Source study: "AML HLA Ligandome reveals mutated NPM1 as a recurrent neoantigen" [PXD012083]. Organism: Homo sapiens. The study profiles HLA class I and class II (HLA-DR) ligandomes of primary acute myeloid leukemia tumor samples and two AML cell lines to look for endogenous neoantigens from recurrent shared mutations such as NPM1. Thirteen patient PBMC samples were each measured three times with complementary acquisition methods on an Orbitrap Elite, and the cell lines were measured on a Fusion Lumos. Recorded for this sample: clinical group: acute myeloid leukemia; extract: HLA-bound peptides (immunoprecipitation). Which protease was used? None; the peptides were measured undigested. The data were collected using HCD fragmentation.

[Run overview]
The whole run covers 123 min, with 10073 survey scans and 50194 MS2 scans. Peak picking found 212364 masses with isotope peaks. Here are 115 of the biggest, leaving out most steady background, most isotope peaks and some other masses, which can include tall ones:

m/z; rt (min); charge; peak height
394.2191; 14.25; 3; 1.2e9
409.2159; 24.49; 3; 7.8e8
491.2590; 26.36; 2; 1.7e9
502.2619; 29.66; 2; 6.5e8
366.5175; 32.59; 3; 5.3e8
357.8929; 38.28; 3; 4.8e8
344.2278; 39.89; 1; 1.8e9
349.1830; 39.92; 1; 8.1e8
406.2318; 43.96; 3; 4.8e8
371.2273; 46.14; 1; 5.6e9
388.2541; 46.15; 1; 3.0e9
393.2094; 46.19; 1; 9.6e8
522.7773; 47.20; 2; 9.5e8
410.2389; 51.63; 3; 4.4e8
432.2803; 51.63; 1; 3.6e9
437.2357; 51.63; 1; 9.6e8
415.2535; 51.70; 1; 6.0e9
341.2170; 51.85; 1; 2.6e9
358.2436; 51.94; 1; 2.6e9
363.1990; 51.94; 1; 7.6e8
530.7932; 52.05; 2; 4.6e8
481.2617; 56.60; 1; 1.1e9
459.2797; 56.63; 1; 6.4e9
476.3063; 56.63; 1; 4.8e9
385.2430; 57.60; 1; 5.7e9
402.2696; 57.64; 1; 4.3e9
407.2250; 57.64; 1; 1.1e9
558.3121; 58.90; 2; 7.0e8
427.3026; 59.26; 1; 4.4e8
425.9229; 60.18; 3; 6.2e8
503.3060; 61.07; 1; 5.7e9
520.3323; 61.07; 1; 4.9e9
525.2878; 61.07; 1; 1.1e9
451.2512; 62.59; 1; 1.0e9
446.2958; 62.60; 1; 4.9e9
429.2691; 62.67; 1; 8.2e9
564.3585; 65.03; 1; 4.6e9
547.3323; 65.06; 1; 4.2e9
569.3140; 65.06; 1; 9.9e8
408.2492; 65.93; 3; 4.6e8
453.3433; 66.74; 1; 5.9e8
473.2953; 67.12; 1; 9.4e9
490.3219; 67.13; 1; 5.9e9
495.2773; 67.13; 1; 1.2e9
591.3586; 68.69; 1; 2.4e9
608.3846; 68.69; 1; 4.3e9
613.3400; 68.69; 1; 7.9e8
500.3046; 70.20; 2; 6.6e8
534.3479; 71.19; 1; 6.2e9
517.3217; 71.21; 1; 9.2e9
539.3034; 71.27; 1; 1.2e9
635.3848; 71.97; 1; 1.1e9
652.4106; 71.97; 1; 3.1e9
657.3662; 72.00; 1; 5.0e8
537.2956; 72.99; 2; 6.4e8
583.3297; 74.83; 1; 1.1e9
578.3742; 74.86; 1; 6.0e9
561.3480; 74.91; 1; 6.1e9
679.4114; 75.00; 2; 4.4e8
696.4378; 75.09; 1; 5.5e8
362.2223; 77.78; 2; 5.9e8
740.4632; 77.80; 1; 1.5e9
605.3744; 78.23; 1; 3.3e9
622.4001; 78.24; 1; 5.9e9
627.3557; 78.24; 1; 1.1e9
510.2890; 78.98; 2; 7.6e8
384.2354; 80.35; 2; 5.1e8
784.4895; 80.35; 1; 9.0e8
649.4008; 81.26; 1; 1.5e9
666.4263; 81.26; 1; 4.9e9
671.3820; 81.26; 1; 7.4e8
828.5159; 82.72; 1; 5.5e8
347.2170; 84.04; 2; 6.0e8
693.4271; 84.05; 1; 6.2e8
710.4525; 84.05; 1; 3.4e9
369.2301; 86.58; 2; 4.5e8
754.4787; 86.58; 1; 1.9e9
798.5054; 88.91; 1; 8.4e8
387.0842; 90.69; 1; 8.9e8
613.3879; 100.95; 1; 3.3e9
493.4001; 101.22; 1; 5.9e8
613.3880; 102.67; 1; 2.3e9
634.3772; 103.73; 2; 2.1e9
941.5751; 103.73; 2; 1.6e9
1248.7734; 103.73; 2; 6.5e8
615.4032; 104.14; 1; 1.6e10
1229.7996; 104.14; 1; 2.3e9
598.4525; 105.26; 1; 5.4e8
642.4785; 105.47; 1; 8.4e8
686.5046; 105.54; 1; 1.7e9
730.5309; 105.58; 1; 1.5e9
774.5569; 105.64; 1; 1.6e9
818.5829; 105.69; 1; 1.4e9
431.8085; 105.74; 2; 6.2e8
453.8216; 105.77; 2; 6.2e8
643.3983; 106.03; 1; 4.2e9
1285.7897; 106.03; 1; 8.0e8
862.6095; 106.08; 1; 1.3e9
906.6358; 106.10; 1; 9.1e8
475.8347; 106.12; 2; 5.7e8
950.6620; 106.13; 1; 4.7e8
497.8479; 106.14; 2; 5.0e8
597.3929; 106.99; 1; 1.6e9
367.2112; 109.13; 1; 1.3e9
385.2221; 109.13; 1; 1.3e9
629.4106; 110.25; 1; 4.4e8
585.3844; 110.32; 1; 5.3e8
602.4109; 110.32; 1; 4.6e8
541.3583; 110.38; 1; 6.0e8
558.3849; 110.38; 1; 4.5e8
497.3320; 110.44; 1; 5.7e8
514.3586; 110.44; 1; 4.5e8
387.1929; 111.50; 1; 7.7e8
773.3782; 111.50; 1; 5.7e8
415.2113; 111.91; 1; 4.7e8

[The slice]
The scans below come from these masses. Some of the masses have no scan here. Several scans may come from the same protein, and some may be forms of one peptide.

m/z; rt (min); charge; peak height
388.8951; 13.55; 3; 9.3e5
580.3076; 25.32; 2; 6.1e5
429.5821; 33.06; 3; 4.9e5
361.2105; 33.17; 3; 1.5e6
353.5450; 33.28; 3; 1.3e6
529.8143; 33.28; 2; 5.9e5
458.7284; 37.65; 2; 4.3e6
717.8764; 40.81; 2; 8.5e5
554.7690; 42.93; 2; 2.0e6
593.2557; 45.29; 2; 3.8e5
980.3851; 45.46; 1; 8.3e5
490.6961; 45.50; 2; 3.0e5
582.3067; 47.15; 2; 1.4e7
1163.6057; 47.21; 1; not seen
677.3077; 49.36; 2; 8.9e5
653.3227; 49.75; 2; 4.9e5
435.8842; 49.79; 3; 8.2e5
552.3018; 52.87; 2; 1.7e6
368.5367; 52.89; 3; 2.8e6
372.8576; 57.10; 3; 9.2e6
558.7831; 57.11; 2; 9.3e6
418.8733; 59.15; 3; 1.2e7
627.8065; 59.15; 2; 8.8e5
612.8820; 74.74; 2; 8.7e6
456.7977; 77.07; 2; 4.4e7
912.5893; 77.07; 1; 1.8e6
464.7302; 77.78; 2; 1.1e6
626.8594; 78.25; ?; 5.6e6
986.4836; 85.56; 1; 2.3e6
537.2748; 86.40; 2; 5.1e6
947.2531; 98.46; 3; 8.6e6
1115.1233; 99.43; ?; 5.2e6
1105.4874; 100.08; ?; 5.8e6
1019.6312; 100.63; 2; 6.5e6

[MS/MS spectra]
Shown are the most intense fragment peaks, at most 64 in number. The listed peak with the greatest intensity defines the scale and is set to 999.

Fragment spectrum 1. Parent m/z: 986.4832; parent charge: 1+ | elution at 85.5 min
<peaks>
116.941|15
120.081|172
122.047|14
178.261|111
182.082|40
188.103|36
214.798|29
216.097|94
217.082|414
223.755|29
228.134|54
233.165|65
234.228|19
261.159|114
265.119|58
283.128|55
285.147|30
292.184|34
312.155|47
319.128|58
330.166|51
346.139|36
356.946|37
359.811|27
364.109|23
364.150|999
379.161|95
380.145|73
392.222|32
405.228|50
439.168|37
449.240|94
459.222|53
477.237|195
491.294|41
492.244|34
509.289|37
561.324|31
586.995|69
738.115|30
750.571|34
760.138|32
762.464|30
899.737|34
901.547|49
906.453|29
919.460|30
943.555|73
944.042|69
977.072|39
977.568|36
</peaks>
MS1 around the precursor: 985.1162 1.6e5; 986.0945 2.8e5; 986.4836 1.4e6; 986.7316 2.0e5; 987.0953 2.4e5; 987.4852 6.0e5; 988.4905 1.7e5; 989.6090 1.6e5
Annotation: 120.081 F immonium | 182.082 y1 | 188.103 internal NT-CO | 216.097 internal NT | 217.082 b2 | 228.134 internal IN | 233.165 internal FL-CO | 261.159 internal FL | 265.119 y2-H2O | 283.128 y2 | 364.150 b3 | 379.161 y3-H2O | 449.240 a4 | 459.222 b4-H2O | 477.237 b4 | 492.244 y4-H2O
Assignment: SEFLINTY
Estimated probability: 98%

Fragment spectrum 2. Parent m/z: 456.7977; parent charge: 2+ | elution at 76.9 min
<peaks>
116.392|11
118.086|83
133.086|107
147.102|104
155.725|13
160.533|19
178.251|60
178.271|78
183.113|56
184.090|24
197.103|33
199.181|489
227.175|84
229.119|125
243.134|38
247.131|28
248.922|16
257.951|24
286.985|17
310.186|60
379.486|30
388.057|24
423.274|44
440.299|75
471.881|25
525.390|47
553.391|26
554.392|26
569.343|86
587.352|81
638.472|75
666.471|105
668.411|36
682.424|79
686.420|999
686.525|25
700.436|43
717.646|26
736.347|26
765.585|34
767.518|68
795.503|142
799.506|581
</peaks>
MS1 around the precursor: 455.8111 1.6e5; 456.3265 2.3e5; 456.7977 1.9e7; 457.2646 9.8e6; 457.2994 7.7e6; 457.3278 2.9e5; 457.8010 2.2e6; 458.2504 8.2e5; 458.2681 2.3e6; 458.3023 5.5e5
Annotation: 118.086 y1 | 199.181 a2 | 227.175 b2 | 229.119 y2-H2O | 243.134 internal LE | 247.131 y2 | 423.274 b4-NH3 | 440.299 b4 | 525.390 a5 | 553.391 b5 | 638.472 a6 | 666.471 b6 | 668.411 y6-H2O | 686.420 y6 | 767.518 a7 | 795.503 b7 | 799.506 y7
Assignment: IIGRLLEV
Estimated probability: 99%

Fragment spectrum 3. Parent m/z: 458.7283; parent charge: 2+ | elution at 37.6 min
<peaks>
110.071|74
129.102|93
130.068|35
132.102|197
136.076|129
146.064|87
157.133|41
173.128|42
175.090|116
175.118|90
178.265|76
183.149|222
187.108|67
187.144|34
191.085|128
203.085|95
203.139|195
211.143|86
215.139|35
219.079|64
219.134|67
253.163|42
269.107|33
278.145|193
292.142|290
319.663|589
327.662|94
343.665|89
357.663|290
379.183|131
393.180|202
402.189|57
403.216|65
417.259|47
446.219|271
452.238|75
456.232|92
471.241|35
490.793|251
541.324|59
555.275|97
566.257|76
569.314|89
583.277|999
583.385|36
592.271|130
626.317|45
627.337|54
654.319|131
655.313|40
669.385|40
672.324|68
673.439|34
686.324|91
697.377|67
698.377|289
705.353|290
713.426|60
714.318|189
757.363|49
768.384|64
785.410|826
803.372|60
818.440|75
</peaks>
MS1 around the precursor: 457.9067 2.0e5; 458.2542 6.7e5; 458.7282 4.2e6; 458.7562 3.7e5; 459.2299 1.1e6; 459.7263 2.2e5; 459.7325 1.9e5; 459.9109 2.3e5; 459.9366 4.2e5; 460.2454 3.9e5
Annotation: 110.071 H immonium | 132.102 y1 | 175.090 internal MA-CO | 191.085 a2 | 203.085 internal MA | 203.139 y2 | 219.079 b2 | 269.107 internal HM | 292.142 b5++ | 357.663 b6++ | 393.180 b7++ | 446.219 b4 | 452.238 internal SARH | 471.241 y4 | 583.277 b5 | 627.337 y5 | 686.324 a6 | 698.377 y6 | 714.318 b6 | 768.384 y7-NH3 | 785.410 y7
Assignment: MSARHMAL
Estimated probability: 99%

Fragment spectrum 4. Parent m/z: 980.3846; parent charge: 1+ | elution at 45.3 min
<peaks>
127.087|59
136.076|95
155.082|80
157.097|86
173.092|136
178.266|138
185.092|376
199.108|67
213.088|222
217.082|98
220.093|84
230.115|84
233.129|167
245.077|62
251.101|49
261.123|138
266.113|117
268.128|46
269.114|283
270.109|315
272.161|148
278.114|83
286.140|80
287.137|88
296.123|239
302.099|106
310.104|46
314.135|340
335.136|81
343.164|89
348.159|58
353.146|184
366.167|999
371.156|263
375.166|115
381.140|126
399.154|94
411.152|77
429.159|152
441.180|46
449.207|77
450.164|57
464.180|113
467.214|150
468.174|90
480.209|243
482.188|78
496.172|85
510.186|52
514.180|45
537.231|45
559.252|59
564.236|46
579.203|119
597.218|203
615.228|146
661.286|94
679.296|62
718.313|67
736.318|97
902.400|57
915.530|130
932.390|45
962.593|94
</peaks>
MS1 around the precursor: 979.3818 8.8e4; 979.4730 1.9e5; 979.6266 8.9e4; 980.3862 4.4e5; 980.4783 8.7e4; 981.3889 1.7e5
Annotation: 136.076 Y immonium | 217.082 a2 | 245.077 b2 | 251.101 y2-H2O | 268.128 internal TPS-H2O | 269.114 y2 | 270.109 internal GPD | 286.140 internal TPS | 296.123 internal PDT-H2O | 302.099 b3 | 314.135 internal PDT | 348.159 y3-H2O | 366.167 y3 | 371.156 a4 | 381.140 b4-H2O | 399.154 b4 | 449.207 y4-H2O | 467.214 y4 | 496.172 b5-H2O | 514.180 b5 | 564.236 y5-H2O | 597.218 b6-H2O | 615.228 b6 | 661.286 y6-H2O | 679.296 y6 | 718.313 y7-H2O | 736.318 y7
Assignment: DEGPDTPSY
Estimated probability: 99%

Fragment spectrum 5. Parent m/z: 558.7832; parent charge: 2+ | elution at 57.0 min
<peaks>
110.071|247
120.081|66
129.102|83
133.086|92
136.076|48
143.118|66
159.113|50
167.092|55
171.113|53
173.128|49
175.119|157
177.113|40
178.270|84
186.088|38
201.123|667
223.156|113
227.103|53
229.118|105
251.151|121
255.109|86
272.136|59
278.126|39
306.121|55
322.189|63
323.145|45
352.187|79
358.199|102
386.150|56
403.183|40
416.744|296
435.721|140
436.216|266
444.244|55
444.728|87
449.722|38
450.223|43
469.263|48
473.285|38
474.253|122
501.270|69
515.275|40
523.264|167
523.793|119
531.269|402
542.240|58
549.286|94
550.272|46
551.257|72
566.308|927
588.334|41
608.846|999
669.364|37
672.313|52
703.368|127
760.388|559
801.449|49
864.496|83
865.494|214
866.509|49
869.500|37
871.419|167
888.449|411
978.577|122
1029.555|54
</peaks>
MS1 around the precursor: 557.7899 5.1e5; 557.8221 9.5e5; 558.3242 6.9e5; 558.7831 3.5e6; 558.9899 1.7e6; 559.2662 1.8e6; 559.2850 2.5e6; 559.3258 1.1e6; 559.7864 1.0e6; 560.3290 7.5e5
Annotation: 110.071 H immonium | 120.081 F immonium | 175.119 y1 | 186.088 internal QG | 201.123 a2 | 229.118 b2 | 322.189 y2 | 323.145 internal QGH | 352.187 y5++ | 436.216 y7-NH3++ | 444.728 y7++ | 501.270 y8++ | 523.264 a5 | 549.286 y4-NH3 | 550.272 parent-NH3++ | 551.257 b5 | 566.308 y4 | 703.368 y5 | 760.388 y6 | 871.419 y7-NH3 | 888.449 y7
Assignment: DIQGHPFFR
Estimated probability: 99%

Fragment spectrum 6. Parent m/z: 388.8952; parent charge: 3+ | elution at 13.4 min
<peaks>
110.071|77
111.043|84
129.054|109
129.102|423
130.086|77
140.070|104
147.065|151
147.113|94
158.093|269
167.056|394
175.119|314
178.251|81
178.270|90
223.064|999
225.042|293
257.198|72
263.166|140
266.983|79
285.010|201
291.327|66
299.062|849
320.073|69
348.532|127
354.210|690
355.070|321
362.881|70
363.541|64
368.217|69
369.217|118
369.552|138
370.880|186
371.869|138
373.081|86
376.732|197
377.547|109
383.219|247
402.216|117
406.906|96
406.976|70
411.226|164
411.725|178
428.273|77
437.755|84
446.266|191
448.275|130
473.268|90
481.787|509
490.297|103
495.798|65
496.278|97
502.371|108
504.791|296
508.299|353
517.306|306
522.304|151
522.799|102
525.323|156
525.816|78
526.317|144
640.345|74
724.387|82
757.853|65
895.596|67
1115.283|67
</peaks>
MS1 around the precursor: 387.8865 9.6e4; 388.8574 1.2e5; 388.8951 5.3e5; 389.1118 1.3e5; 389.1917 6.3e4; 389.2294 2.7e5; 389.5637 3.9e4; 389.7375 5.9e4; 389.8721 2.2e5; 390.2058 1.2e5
Annotation: 158.093 a2 | 175.119 y1 | 263.166 y4++ | 368.217 y6-NH3++ | 376.732 y6++ | 383.219 parent-NH3+++ | 428.273 y3 | 446.266 y7-NH3++ | 481.787 y8-NH3++ | 490.297 y8++ | 508.299 y4-NH3 | 517.306 y9-NH3++ | 525.323 y4 | 525.816 y9++ | 640.345 b6
Assignment: NAARVQPPRR
Estimated probability: 99%

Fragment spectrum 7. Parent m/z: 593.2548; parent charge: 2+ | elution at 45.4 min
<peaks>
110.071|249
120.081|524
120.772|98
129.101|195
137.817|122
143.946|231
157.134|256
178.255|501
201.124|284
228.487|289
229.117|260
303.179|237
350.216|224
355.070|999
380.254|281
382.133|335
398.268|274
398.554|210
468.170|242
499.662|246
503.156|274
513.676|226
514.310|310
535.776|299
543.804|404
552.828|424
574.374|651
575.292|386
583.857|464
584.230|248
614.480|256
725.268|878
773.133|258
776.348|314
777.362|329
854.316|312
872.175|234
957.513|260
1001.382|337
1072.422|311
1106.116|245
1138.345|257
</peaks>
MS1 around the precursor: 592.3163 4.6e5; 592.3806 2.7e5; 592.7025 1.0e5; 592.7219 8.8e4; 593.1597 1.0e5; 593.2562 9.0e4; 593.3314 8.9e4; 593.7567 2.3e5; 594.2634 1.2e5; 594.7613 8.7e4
Annotation: none made
Assignment: no peptide assigned

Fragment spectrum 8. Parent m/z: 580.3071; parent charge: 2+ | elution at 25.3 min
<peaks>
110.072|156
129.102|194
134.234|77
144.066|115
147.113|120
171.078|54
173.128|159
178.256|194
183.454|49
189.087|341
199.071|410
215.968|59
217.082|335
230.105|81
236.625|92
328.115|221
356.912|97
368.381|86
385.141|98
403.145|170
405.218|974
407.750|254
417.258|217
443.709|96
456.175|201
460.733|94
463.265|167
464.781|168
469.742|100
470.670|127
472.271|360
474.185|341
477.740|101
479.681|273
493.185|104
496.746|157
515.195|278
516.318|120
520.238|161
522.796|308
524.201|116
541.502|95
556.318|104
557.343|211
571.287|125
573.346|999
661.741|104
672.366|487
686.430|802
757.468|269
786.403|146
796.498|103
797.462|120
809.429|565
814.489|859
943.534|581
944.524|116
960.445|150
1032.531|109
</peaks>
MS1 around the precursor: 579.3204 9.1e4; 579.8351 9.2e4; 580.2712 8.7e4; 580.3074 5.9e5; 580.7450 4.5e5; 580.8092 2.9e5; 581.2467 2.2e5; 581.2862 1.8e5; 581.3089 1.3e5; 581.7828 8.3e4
Annotation: 129.102 y1-H2O | 147.113 y1 | 189.087 a2 | 199.071 b2-H2O | 217.082 b2 | 328.115 b3-H2O | 385.141 b4-H2O | 403.145 b4 | 407.750 y8++ | 417.258 y3 | 456.175 b5-H2O | 463.265 y9-H2O++ | 472.271 y9++ | 474.185 b5 | 516.318 y4 | 522.796 y10++ | 556.318 y5-NH3 | 573.346 y5 | 686.430 y6 | 757.468 y7 | 797.462 y8-NH3 | 814.489 y8 | 943.534 y9
Assignment: DTEGAIGVRNK
Estimated probability: 99%

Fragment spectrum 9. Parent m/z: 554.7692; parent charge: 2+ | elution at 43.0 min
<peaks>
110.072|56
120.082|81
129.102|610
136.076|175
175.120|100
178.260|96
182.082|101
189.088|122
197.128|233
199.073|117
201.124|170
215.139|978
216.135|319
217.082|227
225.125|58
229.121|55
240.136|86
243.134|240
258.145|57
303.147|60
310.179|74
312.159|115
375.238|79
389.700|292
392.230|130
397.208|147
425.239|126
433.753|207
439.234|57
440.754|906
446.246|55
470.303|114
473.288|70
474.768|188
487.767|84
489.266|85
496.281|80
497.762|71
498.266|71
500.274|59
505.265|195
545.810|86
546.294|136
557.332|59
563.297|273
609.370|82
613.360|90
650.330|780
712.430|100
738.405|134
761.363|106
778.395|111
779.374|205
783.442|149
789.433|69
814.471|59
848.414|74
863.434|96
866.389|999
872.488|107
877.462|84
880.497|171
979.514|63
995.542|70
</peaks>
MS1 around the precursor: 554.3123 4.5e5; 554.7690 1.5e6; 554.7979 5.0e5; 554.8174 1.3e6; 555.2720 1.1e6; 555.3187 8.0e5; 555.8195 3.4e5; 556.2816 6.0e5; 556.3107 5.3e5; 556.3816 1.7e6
Annotation: 175.120 y1 | 215.139 a2 | 225.125 b2-H2O | 243.134 b2 | 312.159 b3-H2O | 375.238 y3 | 563.297 y5 | 650.330 y6 | 761.363 y7-H2O | 779.374 y7
Assignment: EISESGMTVR
Estimated probability: 99%

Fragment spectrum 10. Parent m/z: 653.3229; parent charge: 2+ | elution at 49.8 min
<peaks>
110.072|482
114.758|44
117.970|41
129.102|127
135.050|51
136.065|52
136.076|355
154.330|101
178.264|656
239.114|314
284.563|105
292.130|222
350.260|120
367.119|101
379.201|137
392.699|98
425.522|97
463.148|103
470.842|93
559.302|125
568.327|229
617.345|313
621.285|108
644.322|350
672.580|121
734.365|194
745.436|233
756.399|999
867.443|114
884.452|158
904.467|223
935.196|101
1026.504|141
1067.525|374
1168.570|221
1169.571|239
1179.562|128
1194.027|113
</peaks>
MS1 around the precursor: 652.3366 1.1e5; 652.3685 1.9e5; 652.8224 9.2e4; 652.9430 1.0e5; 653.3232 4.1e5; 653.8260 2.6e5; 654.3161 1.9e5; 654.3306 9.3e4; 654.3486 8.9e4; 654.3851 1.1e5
Annotation: 110.072 H immonium | 136.076 Y immonium | 239.114 b2 | 621.285 y6 | 644.322 parent-H2O++ | 734.365 y7 | 904.467 y9 | 1067.525 y10 | 1168.570 y11 | 1169.571 y11 iso1
Assignment: HTYGLIMGGSNR
Estimated probability: 90%

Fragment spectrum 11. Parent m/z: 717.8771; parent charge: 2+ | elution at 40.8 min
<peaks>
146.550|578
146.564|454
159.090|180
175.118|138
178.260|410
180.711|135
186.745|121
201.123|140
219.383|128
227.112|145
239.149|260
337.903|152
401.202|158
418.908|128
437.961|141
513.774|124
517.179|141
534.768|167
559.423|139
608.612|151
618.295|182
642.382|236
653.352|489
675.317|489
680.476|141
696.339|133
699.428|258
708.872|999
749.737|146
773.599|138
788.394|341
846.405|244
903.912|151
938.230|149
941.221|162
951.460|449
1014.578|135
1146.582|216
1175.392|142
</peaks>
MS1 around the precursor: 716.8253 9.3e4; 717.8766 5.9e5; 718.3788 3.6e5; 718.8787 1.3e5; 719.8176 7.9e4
Annotation: 175.118 y1 | 201.123 a2 | 618.295 y8 | 653.352 y14++ | 675.317 y9 | 708.872 parent-H2O++ | 788.394 y10 | 951.460 y11 | 1146.582 b12
Assignment: EVVRYLGGSGGAGGR
Estimated probability: 99%

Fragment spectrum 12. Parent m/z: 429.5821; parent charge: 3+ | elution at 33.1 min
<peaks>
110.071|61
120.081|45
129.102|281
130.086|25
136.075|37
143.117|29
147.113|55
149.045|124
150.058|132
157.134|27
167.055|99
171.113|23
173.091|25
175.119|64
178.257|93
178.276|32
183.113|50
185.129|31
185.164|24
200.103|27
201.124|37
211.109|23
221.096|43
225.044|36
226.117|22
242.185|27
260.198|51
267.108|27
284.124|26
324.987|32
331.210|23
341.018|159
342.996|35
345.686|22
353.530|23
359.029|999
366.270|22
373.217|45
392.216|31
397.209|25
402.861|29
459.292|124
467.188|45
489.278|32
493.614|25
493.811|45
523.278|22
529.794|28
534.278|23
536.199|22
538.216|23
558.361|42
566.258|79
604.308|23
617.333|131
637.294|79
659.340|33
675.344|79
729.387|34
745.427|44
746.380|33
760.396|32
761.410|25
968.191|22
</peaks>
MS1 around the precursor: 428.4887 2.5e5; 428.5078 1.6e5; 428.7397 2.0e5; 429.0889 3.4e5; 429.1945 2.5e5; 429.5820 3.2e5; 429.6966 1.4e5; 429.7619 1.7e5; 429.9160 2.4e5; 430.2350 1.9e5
Annotation: 129.102 y1-H2O | 130.086 y1-NH3 | 147.113 y1 | 242.185 b2 | 260.198 y2 | 459.292 y4 | 523.278 y9++ | 558.361 y5 | 729.387 b6
Assignment: KLKDDEVAQLK
Estimated probability: 90%

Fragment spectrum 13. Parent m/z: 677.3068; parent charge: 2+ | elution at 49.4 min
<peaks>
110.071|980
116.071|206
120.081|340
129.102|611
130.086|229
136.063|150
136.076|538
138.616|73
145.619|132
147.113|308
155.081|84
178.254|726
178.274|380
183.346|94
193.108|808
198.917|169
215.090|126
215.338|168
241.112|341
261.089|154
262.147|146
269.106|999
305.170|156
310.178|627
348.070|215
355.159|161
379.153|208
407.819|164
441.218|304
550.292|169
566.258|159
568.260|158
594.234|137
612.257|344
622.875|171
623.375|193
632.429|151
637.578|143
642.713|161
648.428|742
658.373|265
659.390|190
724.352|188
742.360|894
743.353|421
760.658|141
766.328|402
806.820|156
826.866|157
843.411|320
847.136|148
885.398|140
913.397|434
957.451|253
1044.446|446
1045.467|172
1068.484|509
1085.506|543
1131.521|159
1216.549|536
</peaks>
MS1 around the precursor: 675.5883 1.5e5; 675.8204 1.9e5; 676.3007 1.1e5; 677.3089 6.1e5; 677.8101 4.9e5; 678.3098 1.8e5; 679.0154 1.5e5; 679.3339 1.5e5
Annotation: 110.071 H immonium | 120.081 F immonium | 129.102 y1-H2O | 130.086 y1-NH3 | 136.076 Y immonium | 147.113 y1 | 155.081 internal PG | 241.112 a2 | 269.106 b2 | 310.178 y2 | 355.159 b6++ | 379.153 b3-H2O | 441.218 y3 | 612.257 b5 | 742.360 y6 | 766.328 b7 | 843.411 y7 | 913.397 b8 | 957.451 y8 | 1044.446 b9 | 1068.484 y9-NH3 | 1085.506 y9 | 1216.549 y10
Assignment: HMQNTPGFMYK
Estimated probability: 99%

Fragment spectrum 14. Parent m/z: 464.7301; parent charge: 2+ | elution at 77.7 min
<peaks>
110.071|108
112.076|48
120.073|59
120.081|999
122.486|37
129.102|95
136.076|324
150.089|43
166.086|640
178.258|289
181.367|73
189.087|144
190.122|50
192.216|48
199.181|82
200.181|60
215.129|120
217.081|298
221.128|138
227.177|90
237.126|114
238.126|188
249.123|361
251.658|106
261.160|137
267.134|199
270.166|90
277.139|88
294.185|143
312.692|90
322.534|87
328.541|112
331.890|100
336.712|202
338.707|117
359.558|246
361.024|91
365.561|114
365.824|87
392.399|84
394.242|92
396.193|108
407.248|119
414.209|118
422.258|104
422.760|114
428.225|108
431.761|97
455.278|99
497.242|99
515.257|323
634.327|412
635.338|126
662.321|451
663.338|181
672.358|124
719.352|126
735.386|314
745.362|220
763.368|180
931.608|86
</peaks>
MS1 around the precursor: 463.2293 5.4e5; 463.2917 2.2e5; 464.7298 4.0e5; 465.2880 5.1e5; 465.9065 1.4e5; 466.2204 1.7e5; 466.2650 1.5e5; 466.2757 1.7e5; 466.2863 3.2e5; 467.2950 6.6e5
Annotation: 120.081 F immonium | 166.086 y1 | 249.123 y2-H2O | 267.134 y2 | 396.193 y3-H2O | 428.225 b4 | 497.242 b5-H2O | 515.257 b5 | 634.327 a6 | 662.321 b6 | 745.362 b7-H2O | 763.368 b7
Assignment: DRGVSFTF
Estimated probability: 98%

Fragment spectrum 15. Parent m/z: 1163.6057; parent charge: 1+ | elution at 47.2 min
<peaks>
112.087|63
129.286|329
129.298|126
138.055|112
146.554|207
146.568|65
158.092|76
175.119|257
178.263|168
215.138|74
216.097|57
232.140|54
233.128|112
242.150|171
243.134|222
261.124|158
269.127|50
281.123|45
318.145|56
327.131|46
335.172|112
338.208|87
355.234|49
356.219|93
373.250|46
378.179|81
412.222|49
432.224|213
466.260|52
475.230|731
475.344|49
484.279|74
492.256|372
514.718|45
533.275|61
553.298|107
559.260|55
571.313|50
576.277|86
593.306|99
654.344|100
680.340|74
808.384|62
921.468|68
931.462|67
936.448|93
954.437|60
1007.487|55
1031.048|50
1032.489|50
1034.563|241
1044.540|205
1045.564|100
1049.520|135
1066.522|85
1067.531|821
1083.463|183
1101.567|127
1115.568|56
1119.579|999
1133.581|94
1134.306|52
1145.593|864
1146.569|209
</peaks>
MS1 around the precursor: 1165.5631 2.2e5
Annotation: 112.087 R-NH3 immonium | 175.119 y1 | 215.138 a2 | 232.140 y2 | 243.134 b2 | 318.145 internal PYG | 355.234 internal IIQ | 356.219 b3 | 484.279 b4 | 492.256 y4 | 553.298 b5-H2O | 571.313 b5 | 576.277 y5-NH3 | 593.306 y5 | 654.344 b6-H2O | 680.340 y6 | 808.384 y7 | 921.468 y8 | 1034.563 y9 | 1145.593 parent-H2O | 1146.569 parent-NH3
Assignment: EIIQSTPYGR
Estimated probability: 99%

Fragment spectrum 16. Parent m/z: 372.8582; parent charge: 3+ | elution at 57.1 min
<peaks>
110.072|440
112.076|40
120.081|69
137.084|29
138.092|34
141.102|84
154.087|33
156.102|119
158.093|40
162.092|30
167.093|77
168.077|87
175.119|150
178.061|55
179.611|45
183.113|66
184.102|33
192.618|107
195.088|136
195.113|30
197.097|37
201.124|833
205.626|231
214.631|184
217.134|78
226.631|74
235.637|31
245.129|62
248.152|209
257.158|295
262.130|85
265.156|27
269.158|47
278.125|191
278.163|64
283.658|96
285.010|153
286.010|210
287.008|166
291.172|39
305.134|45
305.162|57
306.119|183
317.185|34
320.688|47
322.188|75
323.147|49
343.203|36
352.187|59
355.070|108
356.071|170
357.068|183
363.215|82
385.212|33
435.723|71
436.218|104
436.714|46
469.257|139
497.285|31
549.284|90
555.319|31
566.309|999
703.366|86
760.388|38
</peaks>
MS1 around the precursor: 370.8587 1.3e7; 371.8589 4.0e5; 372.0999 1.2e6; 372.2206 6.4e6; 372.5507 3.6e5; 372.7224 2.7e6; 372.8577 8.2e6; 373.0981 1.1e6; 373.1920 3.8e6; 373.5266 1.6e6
Same neutral mass as scan 5, in a different charge state and at about the same time. Recurring here: scan 5's y1, y2, y4, y5, y5++ and y6.
Annotation: 110.072 H immonium | 120.081 F immonium | 158.093 y1-NH3 | 167.093 internal GH-CO | 175.119 y1 | 195.088 internal GH | 201.124 a2 | 217.134 internal PF-CO | 245.129 internal PF | 283.658 y4++ | 305.162 y2-NH3 | 322.188 y2 | 323.147 internal QGH | 352.187 y5++ | 436.218 y7-NH3++ | 469.257 y3 | 549.284 y4-NH3 | 566.309 y4 | 703.366 y5 | 760.388 y6
Assignment: DIQGHPFFR
Estimated probability: 99%

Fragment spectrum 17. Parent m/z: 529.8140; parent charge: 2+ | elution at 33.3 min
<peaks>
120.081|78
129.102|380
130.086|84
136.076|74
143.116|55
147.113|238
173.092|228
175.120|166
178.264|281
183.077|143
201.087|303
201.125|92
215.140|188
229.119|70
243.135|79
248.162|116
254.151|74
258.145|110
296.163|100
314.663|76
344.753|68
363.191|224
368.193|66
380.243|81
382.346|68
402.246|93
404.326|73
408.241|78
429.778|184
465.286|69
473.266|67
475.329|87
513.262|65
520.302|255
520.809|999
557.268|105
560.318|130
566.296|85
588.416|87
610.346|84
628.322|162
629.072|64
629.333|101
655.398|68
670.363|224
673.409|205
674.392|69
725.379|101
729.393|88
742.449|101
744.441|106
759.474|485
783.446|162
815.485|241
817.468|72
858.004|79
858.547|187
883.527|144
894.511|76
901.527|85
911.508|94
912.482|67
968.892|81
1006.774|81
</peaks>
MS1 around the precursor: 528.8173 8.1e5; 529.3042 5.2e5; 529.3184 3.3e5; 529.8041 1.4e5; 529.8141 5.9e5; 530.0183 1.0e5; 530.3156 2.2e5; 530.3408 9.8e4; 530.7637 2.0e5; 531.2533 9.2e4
Annotation: 129.102 y1-H2O | 130.086 y1-NH3 | 147.113 y1 | 173.092 a2 | 183.077 b2-H2O | 201.087 b2 | 248.162 y2 | 380.243 y7++ | 429.778 y8++ | 465.286 y9++ | 475.329 y4 | 520.809 parent-H2O++ | 566.296 b6-H2O | 588.416 y5 | 742.449 y7-NH3 | 759.474 y7 | 858.547 y8 | 894.511 b9-H2O
Assignment: EAVGNIKVTK
Estimated probability: 99%

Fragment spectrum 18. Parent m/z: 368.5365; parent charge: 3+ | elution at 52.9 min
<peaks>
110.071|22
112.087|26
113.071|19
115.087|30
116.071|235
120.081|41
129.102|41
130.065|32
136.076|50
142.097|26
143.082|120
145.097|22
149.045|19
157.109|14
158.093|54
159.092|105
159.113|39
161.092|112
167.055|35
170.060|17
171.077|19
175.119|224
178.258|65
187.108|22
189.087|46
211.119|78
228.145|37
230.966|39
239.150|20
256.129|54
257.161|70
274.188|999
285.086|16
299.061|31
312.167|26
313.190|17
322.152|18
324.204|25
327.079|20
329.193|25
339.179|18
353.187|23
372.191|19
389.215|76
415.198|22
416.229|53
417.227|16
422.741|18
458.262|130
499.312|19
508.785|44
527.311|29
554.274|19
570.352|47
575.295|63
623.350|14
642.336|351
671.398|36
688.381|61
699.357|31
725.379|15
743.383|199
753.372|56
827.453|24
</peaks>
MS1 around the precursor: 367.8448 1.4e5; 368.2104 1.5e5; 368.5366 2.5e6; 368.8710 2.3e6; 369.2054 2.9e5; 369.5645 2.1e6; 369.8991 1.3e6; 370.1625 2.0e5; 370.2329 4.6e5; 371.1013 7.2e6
Annotation: 112.087 R-NH3 immonium | 157.109 y1-H2O | 158.093 y1-NH3 | 159.092 W immonium | 161.092 a2 | 171.077 b2-H2O | 175.119 y1 | 189.087 b2 | 228.145 internal AR | 257.161 y2-NH3 | 274.188 y2 | 329.193 internal TAR | 372.191 y3-NH3 | 389.215 y3 | 415.198 internal IWD | 416.229 b4 | 422.741 y6++ | 458.262 y7++ | 508.785 y8++ | 527.311 internal ARIW | 575.295 y4 | 688.381 y5 | 827.453 y6-NH3
Assignment: STARIWDVR
Estimated probability: 99%

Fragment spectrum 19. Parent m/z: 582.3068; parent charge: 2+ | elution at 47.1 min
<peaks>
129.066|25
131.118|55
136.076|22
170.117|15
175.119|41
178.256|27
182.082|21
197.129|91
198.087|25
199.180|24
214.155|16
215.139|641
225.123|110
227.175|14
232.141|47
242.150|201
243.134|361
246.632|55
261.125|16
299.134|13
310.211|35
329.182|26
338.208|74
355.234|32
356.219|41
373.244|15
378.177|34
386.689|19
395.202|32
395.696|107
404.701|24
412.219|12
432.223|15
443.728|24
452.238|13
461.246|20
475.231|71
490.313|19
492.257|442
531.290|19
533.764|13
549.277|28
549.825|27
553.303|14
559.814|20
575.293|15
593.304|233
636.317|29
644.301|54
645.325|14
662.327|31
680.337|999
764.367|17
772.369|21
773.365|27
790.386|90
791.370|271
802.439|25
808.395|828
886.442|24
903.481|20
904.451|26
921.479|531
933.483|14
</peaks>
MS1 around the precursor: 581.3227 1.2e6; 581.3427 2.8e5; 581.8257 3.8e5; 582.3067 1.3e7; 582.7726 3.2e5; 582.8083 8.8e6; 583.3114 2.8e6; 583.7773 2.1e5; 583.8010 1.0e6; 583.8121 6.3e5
The same neutral mass as scan 15, at another charge and at about the same time. The peaks in common include scan 15's b3, y1, y2, y4, y5, y6, y7 and y8.
Annotation: 136.076 Y immonium | 175.119 y1 | 199.180 internal II-CO | 214.155 internal IQ-CO | 215.139 a2 | 225.123 b2-H2O | 227.175 internal II | 232.141 y2 | 242.150 internal IQ | 243.134 b2 | 261.125 internal PY | 329.182 internal IQS | 338.208 b3-H2O | 355.234 internal IIQ | 356.219 b3 | 378.177 y3-NH3 | 395.202 y3 | 395.696 y7-H2O++ | 404.701 y7++ | 452.238 y8-H2O++ | 461.246 y8++ | 475.231 y4-NH3 | 492.257 y4 | 553.303 b5-H2O | 575.293 y5-H2O | 593.304 y5 | 662.327 y6-H2O | 680.337 y6 | 790.386 y7-H2O | 791.370 y7-NH3 | 808.395 y7 | 904.451 y8-NH3 | 921.479 y8
Assignment: EIIQSTPYGR
Estimated probability: 99%

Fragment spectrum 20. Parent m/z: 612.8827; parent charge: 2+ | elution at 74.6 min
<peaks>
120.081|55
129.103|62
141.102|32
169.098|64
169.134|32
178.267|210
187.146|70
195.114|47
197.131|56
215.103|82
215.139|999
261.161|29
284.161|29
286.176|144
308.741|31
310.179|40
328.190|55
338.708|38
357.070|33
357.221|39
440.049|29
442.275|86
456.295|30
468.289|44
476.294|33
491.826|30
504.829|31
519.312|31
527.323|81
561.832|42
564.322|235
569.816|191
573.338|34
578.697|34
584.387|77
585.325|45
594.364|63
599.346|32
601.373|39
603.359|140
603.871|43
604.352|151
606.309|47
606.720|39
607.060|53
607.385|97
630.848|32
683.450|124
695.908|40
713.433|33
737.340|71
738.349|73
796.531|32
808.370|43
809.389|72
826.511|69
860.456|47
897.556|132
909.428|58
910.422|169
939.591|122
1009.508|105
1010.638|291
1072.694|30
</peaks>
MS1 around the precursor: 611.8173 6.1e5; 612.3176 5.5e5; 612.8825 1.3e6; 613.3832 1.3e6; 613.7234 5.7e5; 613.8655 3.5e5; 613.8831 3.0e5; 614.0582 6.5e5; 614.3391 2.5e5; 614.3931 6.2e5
Annotation: 197.131 y2-H2O | 215.103 b2 | 215.139 y2 | 284.161 b5-H2O++ | 286.176 y3 | 310.179 b3-H2O | 328.190 b3 | 585.325 b5 | 603.871 parent-H2O++ | 713.433 b6 | 826.511 b7 | 939.591 b8 | 1010.638 b9
Assignment: [+42.0106]-ATLKEKLIAPV
Estimated probability: 99%

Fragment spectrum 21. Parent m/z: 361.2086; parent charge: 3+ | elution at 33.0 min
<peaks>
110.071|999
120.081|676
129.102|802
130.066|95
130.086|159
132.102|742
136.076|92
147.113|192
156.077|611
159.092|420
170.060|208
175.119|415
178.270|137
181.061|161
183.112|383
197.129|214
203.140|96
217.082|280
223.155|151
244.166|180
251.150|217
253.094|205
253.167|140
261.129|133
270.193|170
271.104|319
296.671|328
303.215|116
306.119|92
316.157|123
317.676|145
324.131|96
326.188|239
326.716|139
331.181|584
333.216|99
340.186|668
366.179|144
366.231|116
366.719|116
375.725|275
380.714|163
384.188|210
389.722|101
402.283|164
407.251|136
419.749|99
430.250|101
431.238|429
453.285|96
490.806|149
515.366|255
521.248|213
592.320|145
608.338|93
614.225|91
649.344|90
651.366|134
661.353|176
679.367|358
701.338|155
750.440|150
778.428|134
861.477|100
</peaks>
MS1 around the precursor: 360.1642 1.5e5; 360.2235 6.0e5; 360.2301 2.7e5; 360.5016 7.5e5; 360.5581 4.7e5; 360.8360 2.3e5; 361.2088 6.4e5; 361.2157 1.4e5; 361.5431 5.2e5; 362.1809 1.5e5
Annotation: 110.071 H immonium | 132.102 y1 | 203.140 y2 | 253.167 b2-NH3 | 270.193 b2 | 296.671 b5++ | 331.181 b6-H2O++ | 340.186 b6++ | 380.714 b7-H2O++ | 389.722 b7++ | 407.251 b3 | 431.238 b8-H2O++ | 651.366 a6 | 661.353 b6-H2O | 679.367 b6 | 750.440 a7 | 778.428 b7 | 861.477 b8-H2O
Assignment: LRHQGSVTAL
Estimated probability: 99%

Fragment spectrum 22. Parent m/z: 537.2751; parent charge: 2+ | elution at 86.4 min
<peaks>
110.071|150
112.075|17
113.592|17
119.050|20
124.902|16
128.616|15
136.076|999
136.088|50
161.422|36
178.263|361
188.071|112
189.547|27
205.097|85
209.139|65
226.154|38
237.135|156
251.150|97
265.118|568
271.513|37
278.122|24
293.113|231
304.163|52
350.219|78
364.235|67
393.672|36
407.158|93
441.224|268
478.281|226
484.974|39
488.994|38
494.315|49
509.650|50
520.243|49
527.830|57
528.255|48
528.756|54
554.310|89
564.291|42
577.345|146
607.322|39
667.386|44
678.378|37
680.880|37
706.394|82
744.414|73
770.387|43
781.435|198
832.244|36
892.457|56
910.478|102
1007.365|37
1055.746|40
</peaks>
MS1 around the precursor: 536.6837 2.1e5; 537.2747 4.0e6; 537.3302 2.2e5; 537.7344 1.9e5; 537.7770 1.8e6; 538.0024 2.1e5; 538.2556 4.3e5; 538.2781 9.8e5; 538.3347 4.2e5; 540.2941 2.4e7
Annotation: 110.071 H immonium | 136.076 Y immonium | 205.097 y1 | 209.139 internal HV-CO | 237.135 internal HV | 251.150 internal IH | 265.118 a2 | 293.113 b2 | 304.163 y2 | 350.219 internal IHV | 364.235 internal LIH | 407.158 b3 | 441.224 y3 | 478.281 internal NLIH | 520.243 b4 | 528.756 parent-NH3++ | 554.310 y4 | 667.386 y5 | 770.387 b6 | 781.435 y6 | 892.457 y7-H2O | 910.478 y7
Assignment: YENLIHVW
Estimated probability: 99%

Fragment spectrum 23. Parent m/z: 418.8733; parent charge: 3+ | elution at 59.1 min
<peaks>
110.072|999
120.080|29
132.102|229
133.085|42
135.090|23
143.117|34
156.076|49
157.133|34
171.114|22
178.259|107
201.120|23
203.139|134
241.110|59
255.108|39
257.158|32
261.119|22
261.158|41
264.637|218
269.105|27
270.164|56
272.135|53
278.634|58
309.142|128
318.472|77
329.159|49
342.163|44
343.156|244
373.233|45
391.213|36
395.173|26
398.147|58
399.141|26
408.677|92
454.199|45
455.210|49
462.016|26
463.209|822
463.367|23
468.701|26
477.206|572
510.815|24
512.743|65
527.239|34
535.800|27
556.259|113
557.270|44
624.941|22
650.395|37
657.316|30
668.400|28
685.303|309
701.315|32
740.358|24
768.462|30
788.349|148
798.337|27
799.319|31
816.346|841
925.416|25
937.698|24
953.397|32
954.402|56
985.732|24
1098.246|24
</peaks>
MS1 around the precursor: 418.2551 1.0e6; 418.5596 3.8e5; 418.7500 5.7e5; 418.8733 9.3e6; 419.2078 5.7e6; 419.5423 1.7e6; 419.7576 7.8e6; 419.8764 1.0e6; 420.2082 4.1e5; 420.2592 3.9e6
Annotation: 110.072 H immonium | 120.080 F immonium | 132.102 y1 | 143.117 internal VA-CO | 171.114 internal VA | 203.139 y2 | 241.110 internal MH-CO | 255.108 b2-NH3 | 269.105 internal MH | 272.135 b2 | 278.634 b4++ | 343.156 b5++ | 391.213 a3 | 398.147 internal HEM | 408.677 b6++ | 477.206 b7++ | 556.259 b4 | 685.303 b5 | 788.349 a6 | 798.337 b6-H2O | 799.319 b6-NH3 | 816.346 b6 | 925.416 a7 | 953.397 b7
Assignment: DRFHEMHVAL
Estimated probability: 99%

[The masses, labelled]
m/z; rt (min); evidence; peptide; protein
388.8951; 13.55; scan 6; NAARVQPPRR; SAMD1
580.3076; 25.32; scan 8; DTEGAIGVRNK; DDX47
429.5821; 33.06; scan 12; KLKDDEVAQLK; LDHB
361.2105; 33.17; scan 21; LRHQGSVTAL; TRAF7
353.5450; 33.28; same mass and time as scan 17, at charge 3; EAVGNIKVTK; DDX18
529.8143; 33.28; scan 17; EAVGNIKVTK; DDX18
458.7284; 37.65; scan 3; MSARHMAL; GYS1
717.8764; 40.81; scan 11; EVVRYLGGSGGAGGR; SAMD1
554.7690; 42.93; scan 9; EISESGMTVR; CEP170
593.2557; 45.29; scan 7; not assigned; -
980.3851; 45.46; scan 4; DEGPDTPSY; CEP170
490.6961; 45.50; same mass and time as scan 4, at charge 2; DEGPDTPSY; CEP170
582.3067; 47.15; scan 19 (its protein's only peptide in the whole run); EIIQSTPYGR; DENND4A (rests on one peptide)
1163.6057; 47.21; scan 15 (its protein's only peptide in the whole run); EIIQSTPYGR; DENND4A (rests on one peptide)
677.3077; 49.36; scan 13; HMQNTPGFMYK; DDX18
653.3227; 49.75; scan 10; HTYGLIMGGSNR; DDX18
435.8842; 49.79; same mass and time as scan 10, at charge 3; HTYGLIMGGSNR; DDX18
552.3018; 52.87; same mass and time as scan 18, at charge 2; STARIWDVR; PLRG1
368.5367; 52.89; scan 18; STARIWDVR; PLRG1
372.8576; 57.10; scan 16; DIQGHPFFR; PRKCI
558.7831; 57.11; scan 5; DIQGHPFFR; PRKCI
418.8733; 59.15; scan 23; DRFHEMHVAL; TRAF7
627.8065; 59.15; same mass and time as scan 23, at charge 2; DRFHEMHVAL; TRAF7
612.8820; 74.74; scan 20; [+42.0106]-ATLKEKLIAPV; LDHB
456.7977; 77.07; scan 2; IIGRLLEV; PPP1CA
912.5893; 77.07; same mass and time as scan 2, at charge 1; IIGRLLEV; PPP1CA
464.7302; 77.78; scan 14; DRGVSFTF; PPP1CA (or a close relative)
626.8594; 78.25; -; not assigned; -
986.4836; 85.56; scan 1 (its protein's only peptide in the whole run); SEFLINTY; SPATC1L (rests on one peptide)
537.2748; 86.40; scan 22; YENLIHVW; TRAF7
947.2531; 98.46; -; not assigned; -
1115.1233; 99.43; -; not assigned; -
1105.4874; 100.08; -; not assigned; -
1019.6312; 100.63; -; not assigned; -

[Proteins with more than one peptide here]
- Scans 2 and 14: 2 peptides of Serine/threonine-protein phosphatase PP1-alpha catalytic subunit (PPP1CA, P62136). These scans cover residues 12-19 and 220-227 of its 330 residues. 1 of the peptides could also come from a close relative.
- Scans 4 and 9: 2 peptides of Centrosomal protein of 170 kDa (CEP170, Q5SW79). These scans cover residues 617-626 and 915-923 of its 1584 residues.
- Scans 6 and 11: 2 peptides of Sterile alpha motif domain-containing protein 1 (SAMD1, Q6SPF0). These scans cover residues 95-104 and 253-267 of its 538 residues.
- Scans 10, 13 and 17: 3 peptides of ATP-dependent RNA helicase DDX18 (DDX18, Q9NVP1). These scans cover residues 76-85, 280-291 and 315-325 of its 670 residues.
- Scans 12 and 20: 2 peptides of L-lactate dehydrogenase B chain (LDHB, P07195). These scans cover residues 2-12 and 308-318 of its 334 residues.
- Scans 21, 22 and 23: 3 peptides of E3 ubiquitin-protein ligase TRAF7 (TRAF7, Q6Q0C0). These scans cover residues 296-305, 577-584 and 640-649 of its 670 residues.